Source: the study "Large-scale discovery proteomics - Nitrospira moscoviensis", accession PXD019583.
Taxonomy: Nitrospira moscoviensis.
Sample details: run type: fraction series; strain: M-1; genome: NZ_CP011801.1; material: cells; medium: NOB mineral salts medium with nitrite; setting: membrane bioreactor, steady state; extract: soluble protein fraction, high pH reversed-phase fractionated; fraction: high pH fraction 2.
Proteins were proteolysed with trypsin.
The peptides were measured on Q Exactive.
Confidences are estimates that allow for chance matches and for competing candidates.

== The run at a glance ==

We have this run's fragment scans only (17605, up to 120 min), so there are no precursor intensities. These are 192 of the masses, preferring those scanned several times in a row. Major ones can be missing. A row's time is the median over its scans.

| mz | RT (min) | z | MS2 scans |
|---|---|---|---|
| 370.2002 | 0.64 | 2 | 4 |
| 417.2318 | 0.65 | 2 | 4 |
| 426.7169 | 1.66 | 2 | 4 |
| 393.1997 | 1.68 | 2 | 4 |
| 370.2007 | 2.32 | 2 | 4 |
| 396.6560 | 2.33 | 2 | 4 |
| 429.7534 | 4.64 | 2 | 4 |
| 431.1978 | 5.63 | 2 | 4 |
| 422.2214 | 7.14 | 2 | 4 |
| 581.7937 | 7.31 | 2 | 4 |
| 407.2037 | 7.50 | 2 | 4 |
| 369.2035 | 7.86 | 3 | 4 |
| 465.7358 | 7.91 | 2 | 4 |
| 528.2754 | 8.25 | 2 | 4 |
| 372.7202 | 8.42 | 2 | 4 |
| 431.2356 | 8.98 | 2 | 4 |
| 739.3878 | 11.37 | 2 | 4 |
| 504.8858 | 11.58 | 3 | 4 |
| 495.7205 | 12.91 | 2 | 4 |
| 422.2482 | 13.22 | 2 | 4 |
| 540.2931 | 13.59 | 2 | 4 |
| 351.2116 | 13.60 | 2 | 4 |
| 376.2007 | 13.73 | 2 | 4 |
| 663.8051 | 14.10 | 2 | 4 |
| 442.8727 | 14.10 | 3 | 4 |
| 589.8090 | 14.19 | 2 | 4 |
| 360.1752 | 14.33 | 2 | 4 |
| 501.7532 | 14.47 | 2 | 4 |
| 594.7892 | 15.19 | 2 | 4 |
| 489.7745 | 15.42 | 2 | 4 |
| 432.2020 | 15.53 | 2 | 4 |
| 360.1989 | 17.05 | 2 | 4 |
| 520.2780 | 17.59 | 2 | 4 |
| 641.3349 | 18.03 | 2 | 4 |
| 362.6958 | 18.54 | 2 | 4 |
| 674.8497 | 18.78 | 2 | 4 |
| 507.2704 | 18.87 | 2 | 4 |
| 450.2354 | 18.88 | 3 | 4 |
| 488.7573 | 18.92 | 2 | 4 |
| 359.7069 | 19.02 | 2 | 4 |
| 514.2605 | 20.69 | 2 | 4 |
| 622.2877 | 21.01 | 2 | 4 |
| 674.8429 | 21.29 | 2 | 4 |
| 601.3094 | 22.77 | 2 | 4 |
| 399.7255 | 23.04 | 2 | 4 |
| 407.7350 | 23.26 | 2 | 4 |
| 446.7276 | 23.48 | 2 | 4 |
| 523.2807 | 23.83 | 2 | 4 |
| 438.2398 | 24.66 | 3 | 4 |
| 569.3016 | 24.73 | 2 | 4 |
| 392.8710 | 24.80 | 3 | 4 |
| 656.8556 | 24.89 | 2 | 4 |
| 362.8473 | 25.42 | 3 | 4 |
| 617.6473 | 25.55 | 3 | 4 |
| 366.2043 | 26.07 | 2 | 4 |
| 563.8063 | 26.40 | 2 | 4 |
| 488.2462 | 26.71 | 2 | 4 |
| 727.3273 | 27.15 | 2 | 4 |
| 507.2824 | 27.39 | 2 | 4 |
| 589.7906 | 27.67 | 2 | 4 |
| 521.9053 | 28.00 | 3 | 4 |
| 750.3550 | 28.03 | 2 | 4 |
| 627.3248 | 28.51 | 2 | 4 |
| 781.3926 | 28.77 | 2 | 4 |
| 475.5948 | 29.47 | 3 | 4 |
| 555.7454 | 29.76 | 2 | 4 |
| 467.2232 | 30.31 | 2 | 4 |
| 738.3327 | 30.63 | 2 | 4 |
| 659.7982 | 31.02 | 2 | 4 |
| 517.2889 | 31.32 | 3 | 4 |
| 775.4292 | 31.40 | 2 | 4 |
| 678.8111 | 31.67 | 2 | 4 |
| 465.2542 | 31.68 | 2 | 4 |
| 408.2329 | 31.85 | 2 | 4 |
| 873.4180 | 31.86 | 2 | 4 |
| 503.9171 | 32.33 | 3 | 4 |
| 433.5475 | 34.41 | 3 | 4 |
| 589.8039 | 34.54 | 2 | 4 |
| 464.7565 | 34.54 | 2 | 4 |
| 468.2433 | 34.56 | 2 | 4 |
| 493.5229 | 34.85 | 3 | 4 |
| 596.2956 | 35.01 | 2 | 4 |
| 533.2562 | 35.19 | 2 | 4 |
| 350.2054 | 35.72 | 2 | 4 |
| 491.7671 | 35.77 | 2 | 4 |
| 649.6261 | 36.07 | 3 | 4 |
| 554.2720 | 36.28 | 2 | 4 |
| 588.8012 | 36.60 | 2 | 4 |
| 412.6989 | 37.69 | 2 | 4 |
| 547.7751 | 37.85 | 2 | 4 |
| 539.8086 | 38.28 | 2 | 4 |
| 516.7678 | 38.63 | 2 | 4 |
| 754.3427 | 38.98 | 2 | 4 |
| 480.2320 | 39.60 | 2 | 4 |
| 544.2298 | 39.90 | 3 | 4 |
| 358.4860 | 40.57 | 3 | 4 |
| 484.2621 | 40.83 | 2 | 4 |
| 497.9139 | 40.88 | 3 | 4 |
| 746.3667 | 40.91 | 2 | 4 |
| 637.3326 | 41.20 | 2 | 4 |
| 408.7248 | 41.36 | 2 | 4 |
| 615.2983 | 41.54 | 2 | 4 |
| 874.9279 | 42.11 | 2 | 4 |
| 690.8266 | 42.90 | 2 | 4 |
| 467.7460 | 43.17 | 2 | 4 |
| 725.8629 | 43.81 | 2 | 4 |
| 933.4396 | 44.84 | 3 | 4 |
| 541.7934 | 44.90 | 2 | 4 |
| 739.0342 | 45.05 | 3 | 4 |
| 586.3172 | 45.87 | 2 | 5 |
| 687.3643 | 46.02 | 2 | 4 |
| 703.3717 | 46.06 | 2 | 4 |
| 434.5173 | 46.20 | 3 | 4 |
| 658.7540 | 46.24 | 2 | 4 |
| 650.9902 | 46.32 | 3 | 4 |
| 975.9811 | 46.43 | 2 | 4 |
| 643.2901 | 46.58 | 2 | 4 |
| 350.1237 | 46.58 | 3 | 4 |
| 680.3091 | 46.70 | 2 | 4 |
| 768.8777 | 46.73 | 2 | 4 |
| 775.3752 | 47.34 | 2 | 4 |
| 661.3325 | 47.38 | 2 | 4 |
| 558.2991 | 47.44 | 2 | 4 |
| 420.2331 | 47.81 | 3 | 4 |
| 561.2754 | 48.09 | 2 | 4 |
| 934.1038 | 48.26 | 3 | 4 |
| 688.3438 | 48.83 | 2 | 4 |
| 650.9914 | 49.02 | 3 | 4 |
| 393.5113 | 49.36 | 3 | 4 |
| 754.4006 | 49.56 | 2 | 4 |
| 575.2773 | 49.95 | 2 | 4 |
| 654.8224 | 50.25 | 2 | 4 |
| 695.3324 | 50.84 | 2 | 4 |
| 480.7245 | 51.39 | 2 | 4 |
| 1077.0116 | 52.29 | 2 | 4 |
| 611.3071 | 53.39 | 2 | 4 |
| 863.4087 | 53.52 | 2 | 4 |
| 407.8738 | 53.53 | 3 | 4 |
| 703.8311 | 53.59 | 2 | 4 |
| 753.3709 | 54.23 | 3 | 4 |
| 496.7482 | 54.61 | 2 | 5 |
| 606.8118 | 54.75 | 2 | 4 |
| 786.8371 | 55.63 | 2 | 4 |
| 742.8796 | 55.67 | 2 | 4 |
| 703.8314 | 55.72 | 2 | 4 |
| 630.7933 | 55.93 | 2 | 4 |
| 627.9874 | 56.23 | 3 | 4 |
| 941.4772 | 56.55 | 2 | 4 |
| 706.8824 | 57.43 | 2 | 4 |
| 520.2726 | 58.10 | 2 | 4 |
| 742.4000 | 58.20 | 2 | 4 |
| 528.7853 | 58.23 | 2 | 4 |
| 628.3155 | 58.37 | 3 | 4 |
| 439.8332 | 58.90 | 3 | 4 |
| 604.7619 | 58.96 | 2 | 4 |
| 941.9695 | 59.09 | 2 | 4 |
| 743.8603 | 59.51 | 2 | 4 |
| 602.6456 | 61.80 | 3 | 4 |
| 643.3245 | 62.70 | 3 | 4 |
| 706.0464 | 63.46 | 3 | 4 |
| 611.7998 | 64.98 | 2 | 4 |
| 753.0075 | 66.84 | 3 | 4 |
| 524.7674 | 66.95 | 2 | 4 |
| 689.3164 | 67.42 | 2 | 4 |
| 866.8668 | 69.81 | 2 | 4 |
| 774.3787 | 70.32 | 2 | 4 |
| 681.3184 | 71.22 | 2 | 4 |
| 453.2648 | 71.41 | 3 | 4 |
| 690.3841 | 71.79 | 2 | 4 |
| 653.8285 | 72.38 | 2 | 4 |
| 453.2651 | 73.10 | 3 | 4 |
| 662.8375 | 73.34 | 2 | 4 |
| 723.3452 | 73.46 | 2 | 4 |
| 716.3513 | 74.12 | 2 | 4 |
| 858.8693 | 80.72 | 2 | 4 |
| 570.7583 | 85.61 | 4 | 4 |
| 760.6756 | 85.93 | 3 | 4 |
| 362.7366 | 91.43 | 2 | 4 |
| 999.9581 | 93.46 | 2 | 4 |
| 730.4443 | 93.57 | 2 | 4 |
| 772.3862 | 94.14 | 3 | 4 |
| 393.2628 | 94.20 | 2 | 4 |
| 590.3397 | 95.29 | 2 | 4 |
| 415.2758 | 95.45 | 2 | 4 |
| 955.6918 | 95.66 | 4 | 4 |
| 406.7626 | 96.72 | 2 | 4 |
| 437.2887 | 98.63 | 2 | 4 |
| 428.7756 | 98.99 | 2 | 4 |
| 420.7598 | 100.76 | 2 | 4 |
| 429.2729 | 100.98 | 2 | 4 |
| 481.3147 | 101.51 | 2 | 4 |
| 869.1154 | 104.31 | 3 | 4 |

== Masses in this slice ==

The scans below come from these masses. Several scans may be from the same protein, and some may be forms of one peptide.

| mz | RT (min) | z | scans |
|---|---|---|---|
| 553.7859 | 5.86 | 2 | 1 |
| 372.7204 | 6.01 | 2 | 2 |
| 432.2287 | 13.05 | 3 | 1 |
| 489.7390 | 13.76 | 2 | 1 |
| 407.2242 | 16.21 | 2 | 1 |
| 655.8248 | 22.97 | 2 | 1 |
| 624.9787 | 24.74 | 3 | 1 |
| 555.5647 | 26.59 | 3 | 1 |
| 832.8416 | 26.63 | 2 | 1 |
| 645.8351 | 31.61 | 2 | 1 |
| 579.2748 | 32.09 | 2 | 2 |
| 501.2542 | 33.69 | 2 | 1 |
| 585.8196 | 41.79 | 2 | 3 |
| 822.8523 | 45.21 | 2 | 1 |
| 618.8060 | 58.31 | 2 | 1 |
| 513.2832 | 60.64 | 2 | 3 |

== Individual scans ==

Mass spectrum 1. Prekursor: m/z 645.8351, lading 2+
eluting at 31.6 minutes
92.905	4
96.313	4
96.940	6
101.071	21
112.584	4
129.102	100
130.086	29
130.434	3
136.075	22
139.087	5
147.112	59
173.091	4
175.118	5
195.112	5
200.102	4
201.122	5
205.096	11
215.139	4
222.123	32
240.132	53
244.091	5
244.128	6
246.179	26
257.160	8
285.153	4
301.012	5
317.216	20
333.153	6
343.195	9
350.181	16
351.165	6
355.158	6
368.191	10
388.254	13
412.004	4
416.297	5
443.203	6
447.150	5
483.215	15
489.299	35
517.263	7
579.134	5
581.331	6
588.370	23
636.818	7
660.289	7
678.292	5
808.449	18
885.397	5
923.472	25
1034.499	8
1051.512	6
Assignment: [Gln->pyro-Glu]-QKQDGYVTAAVK
Probability: 99%
Peak assignments:
imm. Q: 101.071
y1-H2O: 129.102
y1-NH3: 130.086
imm. Y: 136.075
y1: 147.112
int(TA): 173.091
int(VT): 201.122
b2-H2O: 222.123
b2: 240.132
int(QD): 244.091
int(TAA): 244.128
y2: 246.179
int(KQ): 257.160
y3: 317.216
int(VTAA): 343.195
b3-H2O: 350.181
b3-NH3: 351.165
b3: 368.191
y4: 388.254
b8-H2O 2+: 443.203
b4: 483.215
y5: 489.299
y10-H2O 2+: 517.263
y6: 588.370
y8: 808.449
b8-H2O: 885.397
y9: 923.472
y10-NH3: 1034.499

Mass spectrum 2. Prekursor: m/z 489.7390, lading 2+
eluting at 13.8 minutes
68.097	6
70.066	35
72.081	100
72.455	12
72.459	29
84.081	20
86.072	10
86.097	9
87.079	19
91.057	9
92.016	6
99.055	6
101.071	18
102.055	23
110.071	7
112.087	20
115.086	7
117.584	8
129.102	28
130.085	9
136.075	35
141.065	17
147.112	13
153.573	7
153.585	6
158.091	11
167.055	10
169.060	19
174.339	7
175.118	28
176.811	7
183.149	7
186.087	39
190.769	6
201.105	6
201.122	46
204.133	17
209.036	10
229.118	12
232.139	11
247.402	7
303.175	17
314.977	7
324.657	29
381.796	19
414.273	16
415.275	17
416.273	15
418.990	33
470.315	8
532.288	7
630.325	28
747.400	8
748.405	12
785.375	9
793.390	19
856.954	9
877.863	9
Assignment: ANYGQNVGR
Probability: 95%
Peak assignments:
imm. V: 72.081
imm. Q: 101.071
imm. R-NH3: 112.087
imm. Y: 136.075
a2: 158.091
b2-NH3: 169.060
y1: 175.118
b2: 186.087
y2: 232.139
y6: 630.325
y7: 793.390

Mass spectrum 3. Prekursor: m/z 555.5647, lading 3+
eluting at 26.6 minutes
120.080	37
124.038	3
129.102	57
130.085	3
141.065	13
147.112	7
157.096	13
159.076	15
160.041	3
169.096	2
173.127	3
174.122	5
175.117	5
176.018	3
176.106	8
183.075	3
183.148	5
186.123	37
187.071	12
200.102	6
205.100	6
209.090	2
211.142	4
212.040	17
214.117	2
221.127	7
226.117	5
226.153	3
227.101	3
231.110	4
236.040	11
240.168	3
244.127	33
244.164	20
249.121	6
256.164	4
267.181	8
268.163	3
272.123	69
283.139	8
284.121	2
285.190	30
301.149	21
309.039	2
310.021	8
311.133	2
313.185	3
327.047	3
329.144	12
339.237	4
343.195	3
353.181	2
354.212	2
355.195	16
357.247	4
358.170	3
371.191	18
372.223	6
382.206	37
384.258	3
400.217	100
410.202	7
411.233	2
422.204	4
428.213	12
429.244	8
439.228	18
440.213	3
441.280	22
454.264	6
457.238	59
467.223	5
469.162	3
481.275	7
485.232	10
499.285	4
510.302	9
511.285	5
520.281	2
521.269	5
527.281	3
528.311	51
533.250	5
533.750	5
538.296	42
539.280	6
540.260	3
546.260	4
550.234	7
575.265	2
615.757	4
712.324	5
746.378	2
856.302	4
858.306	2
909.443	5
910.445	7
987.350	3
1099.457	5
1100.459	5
Assignment: GEFTMGSNEHSDEPK
Probability: 90%
Peak assignments:
imm. F: 120.080
y1-H2O: 129.102
y1-NH3: 130.085
y1: 147.112
a2: 159.076
b2: 187.071
y2-H2O: 226.153
y2: 244.164
y3-H2O: 355.195
y10 2+: 550.234
y5: 575.265
y11 2+: 615.757
y6: 712.324
y10: 1099.457
y10 isotope: 1100.459

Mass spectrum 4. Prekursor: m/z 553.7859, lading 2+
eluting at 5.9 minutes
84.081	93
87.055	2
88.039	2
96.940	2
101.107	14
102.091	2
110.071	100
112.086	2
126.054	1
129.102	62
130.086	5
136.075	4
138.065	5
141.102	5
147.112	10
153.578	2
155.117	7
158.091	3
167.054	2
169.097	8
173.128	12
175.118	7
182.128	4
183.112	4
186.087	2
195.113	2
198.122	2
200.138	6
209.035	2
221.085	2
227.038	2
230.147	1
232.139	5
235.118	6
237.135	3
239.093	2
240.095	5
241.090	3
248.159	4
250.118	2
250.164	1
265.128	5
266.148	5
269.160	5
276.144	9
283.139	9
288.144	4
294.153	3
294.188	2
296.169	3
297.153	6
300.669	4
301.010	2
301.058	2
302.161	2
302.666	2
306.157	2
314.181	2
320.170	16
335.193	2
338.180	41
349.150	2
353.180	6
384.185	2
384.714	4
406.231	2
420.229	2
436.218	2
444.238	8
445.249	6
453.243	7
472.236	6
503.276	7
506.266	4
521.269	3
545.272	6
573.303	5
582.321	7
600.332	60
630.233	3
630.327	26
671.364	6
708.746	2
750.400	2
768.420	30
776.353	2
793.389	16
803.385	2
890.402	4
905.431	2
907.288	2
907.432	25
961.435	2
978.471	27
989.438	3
Relative to scan 2, the neutral mass is about 128.09 Da heavier. Recurring here: that scan's y1, y2, y6 and y7. Shifted by that mass: that scan's b2 to 314.181 (b3 here).
Assignment: KANYGQNVGR
Probability: 99%
Peak assignments:
imm. K-NH3: 84.081
imm. N: 87.055
a1: 101.107
imm. R-NH3: 112.086
imm. Y: 136.075
y1-NH3: 158.091
y1: 175.118
b2-H2O: 182.128
b2-NH3: 183.112
b2: 200.138
y2: 232.139
b3-H2O: 296.169
b3-NH3: 297.153
b3: 314.181
int(ANY): 349.150
y4: 445.249
parent-NH3 2+: 545.272
y5: 573.303
y6: 630.327
y7: 793.389
y8-NH3: 890.402
y8: 907.432
y9-NH3: 961.435
y9: 978.471
Another precursor seems to contribute: TVHPAPPASTK/2 at m/z 553.30, with y1 147.112, y2 248.159, b3 338.180, y5 503.276, b5 506.266, y6 600.332, y7 671.364, y8 768.420

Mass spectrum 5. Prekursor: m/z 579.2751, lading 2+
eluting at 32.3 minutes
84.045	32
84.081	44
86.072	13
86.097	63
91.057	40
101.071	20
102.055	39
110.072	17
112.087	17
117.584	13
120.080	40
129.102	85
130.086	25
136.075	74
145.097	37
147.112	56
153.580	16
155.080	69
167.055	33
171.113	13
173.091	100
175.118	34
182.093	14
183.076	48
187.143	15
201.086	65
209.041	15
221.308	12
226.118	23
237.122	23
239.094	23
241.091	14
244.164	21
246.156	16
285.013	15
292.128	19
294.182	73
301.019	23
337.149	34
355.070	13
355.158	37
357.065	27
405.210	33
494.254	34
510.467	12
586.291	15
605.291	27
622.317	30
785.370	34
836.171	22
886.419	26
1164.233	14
Assignment: EAATYQAEFK
Probability: 99%
Peak assignments:
imm. E-H2O: 84.045
imm. K-NH3: 84.081
imm. Q: 101.071
a1: 102.055
imm. F: 120.080
y1-H2O: 129.102
y1-NH3: 130.086
imm. Y: 136.075
y1: 147.112
a2: 173.091
b2-H2O: 183.076
b2: 201.086
int(YQ): 292.128
y2: 294.182
b4-H2O: 355.158
y3-H2O: 405.210
y4: 494.254
y5-NH3: 605.291
y5: 622.317
y6: 785.370
y7: 886.419

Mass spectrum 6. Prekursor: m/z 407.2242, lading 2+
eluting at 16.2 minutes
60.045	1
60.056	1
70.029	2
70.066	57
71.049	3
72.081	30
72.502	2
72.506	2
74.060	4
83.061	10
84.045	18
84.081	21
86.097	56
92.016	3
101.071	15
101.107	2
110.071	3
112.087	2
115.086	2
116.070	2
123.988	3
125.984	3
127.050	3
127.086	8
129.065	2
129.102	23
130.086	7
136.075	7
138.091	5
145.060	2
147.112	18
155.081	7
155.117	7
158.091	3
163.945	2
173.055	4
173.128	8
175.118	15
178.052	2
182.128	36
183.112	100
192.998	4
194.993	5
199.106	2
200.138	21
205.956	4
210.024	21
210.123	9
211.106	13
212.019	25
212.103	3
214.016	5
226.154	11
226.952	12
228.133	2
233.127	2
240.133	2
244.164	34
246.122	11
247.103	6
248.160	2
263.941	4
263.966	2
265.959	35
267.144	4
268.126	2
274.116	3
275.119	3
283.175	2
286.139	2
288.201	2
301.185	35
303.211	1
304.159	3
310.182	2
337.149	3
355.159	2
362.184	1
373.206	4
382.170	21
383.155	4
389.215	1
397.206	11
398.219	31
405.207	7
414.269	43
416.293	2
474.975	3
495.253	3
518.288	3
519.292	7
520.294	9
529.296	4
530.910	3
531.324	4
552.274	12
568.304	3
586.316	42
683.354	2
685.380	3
Assignment: QVGDLGPK
Probability: 99%
Peak assignments:
imm. P: 70.066
imm. V: 72.081
imm. Q-NH3: 84.045
imm. K-NH3: 84.081
imm. L/I: 86.097
a1: 101.071
imm. K: 101.107
int(GP-CO): 127.086
y1-H2O: 129.102
y1-NH3: 130.086
int(GD-CO): 145.060
y1: 147.112
int(GP): 155.081
int(GD): 173.055
a2: 200.138
b2-H2O: 210.123
b2-NH3: 211.106
y2-H2O: 226.154
b2: 228.133
y2: 244.164
b3-H2O: 267.144
b3-NH3: 268.126
y3-H2O: 283.175
int(GDL): 286.139
y3: 301.185
b4-H2O: 382.170
b4-NH3: 383.155
parent-H2O 2+: 398.219
y4: 414.269
b5-H2O: 495.253
y5: 529.296
b6-H2O: 552.274
y6-H2O: 568.304
y6: 586.316
y7: 685.380

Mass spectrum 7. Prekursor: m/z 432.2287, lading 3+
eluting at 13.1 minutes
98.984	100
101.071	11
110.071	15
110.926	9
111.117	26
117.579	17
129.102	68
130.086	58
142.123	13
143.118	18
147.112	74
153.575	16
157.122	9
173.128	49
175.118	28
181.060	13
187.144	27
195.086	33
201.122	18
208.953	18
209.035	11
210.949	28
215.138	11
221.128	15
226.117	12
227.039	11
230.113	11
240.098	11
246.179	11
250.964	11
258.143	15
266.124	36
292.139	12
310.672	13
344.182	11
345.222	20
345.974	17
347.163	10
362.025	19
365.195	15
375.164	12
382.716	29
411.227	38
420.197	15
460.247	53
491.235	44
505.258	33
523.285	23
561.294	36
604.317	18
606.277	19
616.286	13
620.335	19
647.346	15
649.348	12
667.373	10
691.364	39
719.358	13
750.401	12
Assignment: GHAPGAVTVTQEK
Probability: 99%
Peak assignments:
imm. Q: 101.071
imm. H: 110.071
y1-H2O: 129.102
y1-NH3: 130.086
y1: 147.112
b2: 195.086
int(APG): 226.117
y2-H2O: 258.143
b3: 266.124
y6-H2O 2+: 344.182
b5: 420.197
b6: 491.235
y4: 505.258

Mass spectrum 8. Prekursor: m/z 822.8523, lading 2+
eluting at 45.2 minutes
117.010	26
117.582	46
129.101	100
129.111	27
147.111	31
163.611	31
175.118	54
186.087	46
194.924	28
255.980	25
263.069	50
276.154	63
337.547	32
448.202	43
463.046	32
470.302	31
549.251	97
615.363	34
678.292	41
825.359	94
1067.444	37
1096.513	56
Assignment: ANM[Oxidation]DTSALFETGDEK
Probability: 99%
Peak assignments:
y1-H2O: 129.101
y1: 147.111
b2: 186.087
int(M[Oxidation]D): 263.069
y2: 276.154
y4: 448.202
y5: 549.251
y6: 678.292
y7: 825.359
y10: 1096.513

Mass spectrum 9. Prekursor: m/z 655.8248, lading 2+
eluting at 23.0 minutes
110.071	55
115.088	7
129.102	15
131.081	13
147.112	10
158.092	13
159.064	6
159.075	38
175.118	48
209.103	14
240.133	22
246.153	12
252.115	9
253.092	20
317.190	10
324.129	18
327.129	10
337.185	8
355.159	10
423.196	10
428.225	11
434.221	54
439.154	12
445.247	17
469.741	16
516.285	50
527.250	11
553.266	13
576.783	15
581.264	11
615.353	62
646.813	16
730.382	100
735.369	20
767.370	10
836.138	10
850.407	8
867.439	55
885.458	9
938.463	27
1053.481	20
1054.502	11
Assignment: GTVDAHDVAQAAR
Probability: 99%
Peak assignments:
imm. H: 110.071
a2: 131.081
y1-NH3: 158.092
b2: 159.075
y1: 175.118
int(AH): 209.103
b3-H2O: 240.133
y2: 246.153
int(HD): 253.092
y3: 317.190
int(DAH): 324.129
b4-H2O: 355.159
int(VDAH): 423.196
y4-NH3: 428.225
y8 2+: 434.221
int(DAHD): 439.154
y4: 445.247
y9 2+: 469.741
y5: 516.285
y10 2+: 527.250
a6: 553.266
y11 2+: 576.783
b6: 581.264
y6: 615.353
parent-H2O 2+: 646.813
y7: 730.382
y8-NH3: 850.407
y8: 867.439
y9: 938.463
y10: 1053.481

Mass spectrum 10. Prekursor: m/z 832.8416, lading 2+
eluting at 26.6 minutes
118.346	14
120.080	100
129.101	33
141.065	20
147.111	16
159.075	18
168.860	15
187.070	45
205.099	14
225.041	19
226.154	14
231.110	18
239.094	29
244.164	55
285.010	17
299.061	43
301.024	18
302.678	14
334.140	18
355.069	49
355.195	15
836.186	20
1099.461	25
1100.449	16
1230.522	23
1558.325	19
Same neutral mass as scan 3, at another charge and at about the same time. Shared peaks include scan 3's b2, y1, y2 and y10.
Assignment: GEFTMGSNEHSDEPK
Probability: 90%
Peak assignments:
imm. F: 120.080
y1-H2O: 129.101
y1: 147.111
a2: 159.075
b2: 187.070
y2-H2O: 226.154
y2: 244.164
b3: 334.140
y3-H2O: 355.195
y10: 1099.461
y11: 1230.522

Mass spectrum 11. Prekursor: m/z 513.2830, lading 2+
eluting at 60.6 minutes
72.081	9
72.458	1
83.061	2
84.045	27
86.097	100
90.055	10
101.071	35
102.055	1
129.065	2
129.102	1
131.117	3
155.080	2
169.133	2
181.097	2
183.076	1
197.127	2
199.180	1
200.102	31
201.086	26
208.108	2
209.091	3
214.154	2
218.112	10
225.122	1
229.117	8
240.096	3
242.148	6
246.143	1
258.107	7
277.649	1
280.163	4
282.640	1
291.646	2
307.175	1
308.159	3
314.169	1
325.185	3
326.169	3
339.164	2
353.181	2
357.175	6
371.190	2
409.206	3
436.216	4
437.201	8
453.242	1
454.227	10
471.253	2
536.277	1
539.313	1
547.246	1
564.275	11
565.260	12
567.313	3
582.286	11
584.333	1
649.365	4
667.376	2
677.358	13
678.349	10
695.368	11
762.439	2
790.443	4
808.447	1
Assignment: QPVEQLLQA
Probability: 99%
Peak assignments:
imm. V: 72.081
imm. E-H2O: 84.045
imm. L/I: 86.097
y1: 90.055
a1: 101.071
imm. E: 102.055
int(PV-CO): 169.133
int(PV): 197.127
y2-H2O: 200.102
y2-NH3: 201.086
b2-H2O: 208.108
b2-NH3: 209.091
int(QL-CO): 214.154
y2: 218.112
int(VE): 229.117
int(EQ-H2O): 240.096
int(QL): 242.148
int(EQ): 258.107
b3-H2O: 307.175
b3-NH3: 308.159
y3-NH3: 314.169
b3: 325.185
int(PVE): 326.169
int(VEQ-H2O): 339.164
int(EQL-H2O): 353.181
int(VEQ): 357.175
int(EQL): 371.190
b4-H2O: 436.216
b4-NH3: 437.201
b4: 454.227
b5-H2O: 564.275
b5-NH3: 565.260
int(PVEQL): 567.313
b5: 582.286
a6: 667.376
b6-H2O: 677.358
b6: 695.368
b7-H2O: 790.443
b7: 808.447

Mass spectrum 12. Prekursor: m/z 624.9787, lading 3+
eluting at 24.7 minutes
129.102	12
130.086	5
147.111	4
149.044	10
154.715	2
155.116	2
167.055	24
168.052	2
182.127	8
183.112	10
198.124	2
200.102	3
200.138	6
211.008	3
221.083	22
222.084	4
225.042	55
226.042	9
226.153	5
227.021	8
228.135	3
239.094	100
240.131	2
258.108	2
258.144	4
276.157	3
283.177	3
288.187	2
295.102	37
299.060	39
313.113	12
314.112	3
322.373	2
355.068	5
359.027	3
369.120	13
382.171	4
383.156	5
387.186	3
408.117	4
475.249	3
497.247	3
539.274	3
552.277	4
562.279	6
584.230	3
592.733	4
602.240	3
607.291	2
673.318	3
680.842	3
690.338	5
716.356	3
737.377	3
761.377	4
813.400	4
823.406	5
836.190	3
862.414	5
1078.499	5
Assignment: QVGDLGPKDTTAQSAQEK
Probability: 99%
Peak assignments:
y1-H2O: 129.102
y1-NH3: 130.086
y1: 147.111
a2: 200.138
b2: 228.135
y2-H2O: 258.144
y2: 276.157
b4-H2O: 382.171
b4-NH3: 383.156
y3-NH3: 387.186
y4: 475.249
b10-H2O 2+: 497.247
b6-H2O: 552.277
y5: 562.279
y6-NH3: 673.318
y13 2+: 680.842
y6: 690.338
y14 2+: 737.377
y7: 761.377
y16 2+: 823.406
y8: 862.414
y10: 1078.499

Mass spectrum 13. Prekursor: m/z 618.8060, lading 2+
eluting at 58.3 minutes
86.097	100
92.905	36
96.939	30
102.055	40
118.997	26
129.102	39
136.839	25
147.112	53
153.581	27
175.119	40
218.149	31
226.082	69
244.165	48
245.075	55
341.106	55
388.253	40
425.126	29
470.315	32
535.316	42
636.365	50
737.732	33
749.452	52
Assignment: ENDELTFGLAK
Probability: 99%
Peak assignments:
imm. L/I: 86.097
a1: 102.055
y1-H2O: 129.102
y1: 147.112
y2: 218.149
b2-H2O: 226.082
int(DE): 245.075
b3-H2O: 341.106
y4: 388.253
y5: 535.316
y6: 636.365
y7: 749.452

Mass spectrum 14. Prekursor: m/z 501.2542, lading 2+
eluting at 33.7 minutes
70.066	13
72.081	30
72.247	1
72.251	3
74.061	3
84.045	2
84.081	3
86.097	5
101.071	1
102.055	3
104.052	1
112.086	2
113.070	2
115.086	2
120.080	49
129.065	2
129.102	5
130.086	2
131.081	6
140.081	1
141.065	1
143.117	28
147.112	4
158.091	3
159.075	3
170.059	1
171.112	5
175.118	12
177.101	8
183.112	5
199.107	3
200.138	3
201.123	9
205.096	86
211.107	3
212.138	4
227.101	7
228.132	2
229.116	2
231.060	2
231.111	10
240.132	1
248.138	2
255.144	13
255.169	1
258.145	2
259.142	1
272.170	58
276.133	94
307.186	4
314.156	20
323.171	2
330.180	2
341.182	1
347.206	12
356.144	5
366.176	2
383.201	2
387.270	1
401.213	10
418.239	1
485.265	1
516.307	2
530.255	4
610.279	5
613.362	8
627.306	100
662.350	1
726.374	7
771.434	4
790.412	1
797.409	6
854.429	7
Assignment: FGAVPEEPR
Probability: 99%
Peak assignments:
imm. P: 70.066
imm. V: 72.081
imm. E-H2O: 84.045
int(GA-CO): 101.071
imm. E: 102.055
imm. R-NH3: 112.086
imm. F: 120.080
int(GA): 129.065
int(AV-CO): 143.117
y1-NH3: 158.091
int(AV): 171.112
y1: 175.118
a2: 177.101
int(PE-CO): 199.107
b2: 205.096
int(PE): 227.101
int(GAV): 228.132
a3: 248.138
y2-NH3: 255.144
y2: 272.170
b3: 276.133
y5 2+: 314.156
int(PEE): 356.144
y3-H2O: 383.201
y3: 401.213
y4: 530.255
y5-NH3: 610.279
y5: 627.306
y6: 726.374
y7: 797.409
y8: 854.429
Another precursor seems to contribute: EVGTPEVLR/2 at m/z 500.28, with b2 229.116, y3 387.270, y4 516.307, y5 613.362, y7 771.434

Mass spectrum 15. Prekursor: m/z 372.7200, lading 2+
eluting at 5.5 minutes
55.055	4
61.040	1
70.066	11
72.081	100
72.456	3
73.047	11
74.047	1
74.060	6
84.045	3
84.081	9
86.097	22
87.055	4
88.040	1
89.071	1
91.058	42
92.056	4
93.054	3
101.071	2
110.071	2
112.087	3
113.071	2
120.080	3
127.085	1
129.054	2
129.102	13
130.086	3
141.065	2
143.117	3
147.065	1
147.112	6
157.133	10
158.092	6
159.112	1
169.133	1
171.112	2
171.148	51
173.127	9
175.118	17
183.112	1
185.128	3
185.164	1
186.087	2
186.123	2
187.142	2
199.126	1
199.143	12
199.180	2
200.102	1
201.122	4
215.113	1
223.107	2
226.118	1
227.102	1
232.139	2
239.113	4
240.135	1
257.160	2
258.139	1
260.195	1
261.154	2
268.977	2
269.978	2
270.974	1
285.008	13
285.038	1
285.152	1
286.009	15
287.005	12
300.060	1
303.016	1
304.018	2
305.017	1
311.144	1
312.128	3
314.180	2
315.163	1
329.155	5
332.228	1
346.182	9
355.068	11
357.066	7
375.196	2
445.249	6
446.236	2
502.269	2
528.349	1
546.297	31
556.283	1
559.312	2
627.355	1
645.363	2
Assignment: VVTVNGR
Probability: 99%
Peak assignments:
imm. V: 72.081
imm. T: 74.060
imm. N: 87.055
imm. R-NH3: 112.087
y1-NH3: 158.092
a2: 171.148
int(VT-CO): 173.127
y1: 175.118
int(VT-H2O): 183.112
b2: 199.143
int(VT): 201.122
y2-NH3: 215.113
y2: 232.139
y6-H2O 2+: 314.180
int(TVN): 315.163
y3-NH3: 329.155
y3: 346.182
y4: 445.249
y5: 546.297
y6-H2O: 627.355
y6: 645.363

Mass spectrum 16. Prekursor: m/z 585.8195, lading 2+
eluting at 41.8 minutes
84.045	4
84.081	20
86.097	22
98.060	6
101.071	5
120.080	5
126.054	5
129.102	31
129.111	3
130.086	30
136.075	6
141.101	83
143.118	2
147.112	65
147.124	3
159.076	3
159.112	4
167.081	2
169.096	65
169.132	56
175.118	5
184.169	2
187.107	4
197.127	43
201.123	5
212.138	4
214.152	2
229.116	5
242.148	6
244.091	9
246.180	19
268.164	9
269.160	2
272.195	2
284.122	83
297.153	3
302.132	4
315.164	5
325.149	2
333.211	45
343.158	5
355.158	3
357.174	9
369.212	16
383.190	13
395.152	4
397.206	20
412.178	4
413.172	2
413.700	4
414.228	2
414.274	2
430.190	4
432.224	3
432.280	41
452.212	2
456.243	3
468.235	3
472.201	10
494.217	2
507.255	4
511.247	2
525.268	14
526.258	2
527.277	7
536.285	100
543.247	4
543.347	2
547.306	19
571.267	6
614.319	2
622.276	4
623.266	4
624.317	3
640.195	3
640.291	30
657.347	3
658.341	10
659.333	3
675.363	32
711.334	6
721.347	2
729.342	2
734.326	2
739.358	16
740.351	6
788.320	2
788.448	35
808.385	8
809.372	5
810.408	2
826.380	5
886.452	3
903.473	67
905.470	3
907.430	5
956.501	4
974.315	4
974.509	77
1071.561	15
Assignment: VPADLQDVSVK
Probability: 99%
Peak assignments:
imm. Q-NH3: 84.045
imm. K-NH3: 84.081
imm. L/I: 86.097
imm. Q: 101.071
y1-H2O: 129.102
y1-NH3: 130.086
int(PA-CO): 141.101
y1: 147.112
int(VS-CO): 159.112
int(PA): 169.096
a2: 169.132
int(VS): 187.107
b2: 197.127
int(DL-CO): 201.123
int(LQ-CO): 214.152
int(DL): 229.116
int(LQ): 242.148
int(QD): 244.091
y2: 246.180
b3: 268.164
int(PAD): 284.122
int(DVS): 302.132
y3: 333.211
int(QDV): 343.158
int(DLQ): 357.174
b4: 383.190
int(PADL): 397.206
int(QDVS): 430.190
y4: 432.280
int(LQDV): 456.243
int(DLQD): 472.201
int(PADLQ): 525.268
y10-H2O 2+: 527.277
y10 2+: 536.285
y5: 547.306
int(PADLQD): 640.291
y6-H2O: 657.347
y6-NH3: 658.341
y6: 675.363
b7-H2O: 721.347
b7: 739.358
y7: 788.448
y8-NH3: 886.452
y8: 903.473
y9-H2O: 956.501
y9: 974.509
y10: 1071.561

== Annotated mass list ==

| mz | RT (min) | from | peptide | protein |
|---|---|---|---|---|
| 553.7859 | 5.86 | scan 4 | KANYGQNVGR | Sulfatase-modifying factor enzyme-like domain-containing protein (A0A0K2G7I8) |
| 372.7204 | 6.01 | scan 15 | VVTVNGR | Putative 2Fe-2S ferredoxin (A0A0K2GJR2) |
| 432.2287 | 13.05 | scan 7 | GHAPGAVTVTQEK | NFACT RNA-binding domain-containing protein (A0A0K2GGU2) |
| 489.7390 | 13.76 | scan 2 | ANYGQNVGR | Sulfatase-modifying factor enzyme-like domain-containing protein (A0A0K2G7I8) |
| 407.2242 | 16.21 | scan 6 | QVGDLGPK | Putative Sulfite reductase, contains SirA-like domain (A0A0K2G838) |
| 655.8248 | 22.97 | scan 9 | GTVDAHDVAQAAR | pdhA |
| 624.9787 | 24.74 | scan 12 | QVGDLGPKDTTAQSAQEK | Putative Sulfite reductase, contains SirA-like domain (A0A0K2G838) |
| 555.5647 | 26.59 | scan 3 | GEFTMGSNEHSDEPK | Sulfatase-modifying factor enzyme-like domain-containing protein (A0A0K2G7I8) |
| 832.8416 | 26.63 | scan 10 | GEFTMGSNEHSDEPK | Sulfatase-modifying factor enzyme-like domain-containing protein (A0A0K2G7I8) |
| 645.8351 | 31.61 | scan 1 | [Gln->pyro-Glu]-QKQDGYVTAAVK | Putative Sulfite reductase, contains SirA-like domain (A0A0K2G838) |
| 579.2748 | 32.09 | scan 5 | EAATYQAEFK | Metallo-beta-lactamase domain-containing protein (A0A0K2GAX6) |
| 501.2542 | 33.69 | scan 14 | FGAVPEEPR | Putative Sulfite reductase, contains SirA-like domain (A0A0K2G838) |
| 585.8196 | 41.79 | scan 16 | VPADLQDVSVK | Putative Sulfite reductase, contains SirA-like domain (A0A0K2G838) |
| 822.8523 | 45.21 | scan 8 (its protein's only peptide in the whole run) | ANM[Oxidation]DTSALFETGDEK | Uncharacterized protein (A0A0K2G711) (rests on one peptide) |
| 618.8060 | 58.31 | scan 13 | ENDELTFGLAK | NFACT RNA-binding domain-containing protein (A0A0K2GGU2) |
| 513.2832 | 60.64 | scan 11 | QPVEQLLQA | Metallo-beta-lactamase domain-containing protein (A0A0K2GAX6) |

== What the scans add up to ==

- Scans 1, 6, 12, 14 and 16: 5 peptides of Putative Sulfite reductase, contains SirA-like domain (NITMOv2_0334, A0A0K2G838). These scans cover residues 345-356, 455-465, 683-700 and 724-732 of its 832 residues.
- Scans 2, 3, 4 and 10: 3 peptides of Sulfatase-modifying factor enzyme-like domain-containing protein (NITMOv2_0132, A0A0K2G7I8). These scans cover residues 41-55 and 150-159 of its 321 residues.
- Scans 5 and 11: 2 peptides of Metallo-beta-lactamase domain-containing protein (NITMOv2_1319, A0A0K2GAX6). These scans cover residues 68-77 and 190-198 of its 198 residues.
- Scans 7 and 13: 2 peptides of NFACT RNA-binding domain-containing protein (NITMOv2_3667, A0A0K2GGU2). These scans cover residues 370-380 and 445-457 of its 478 residues.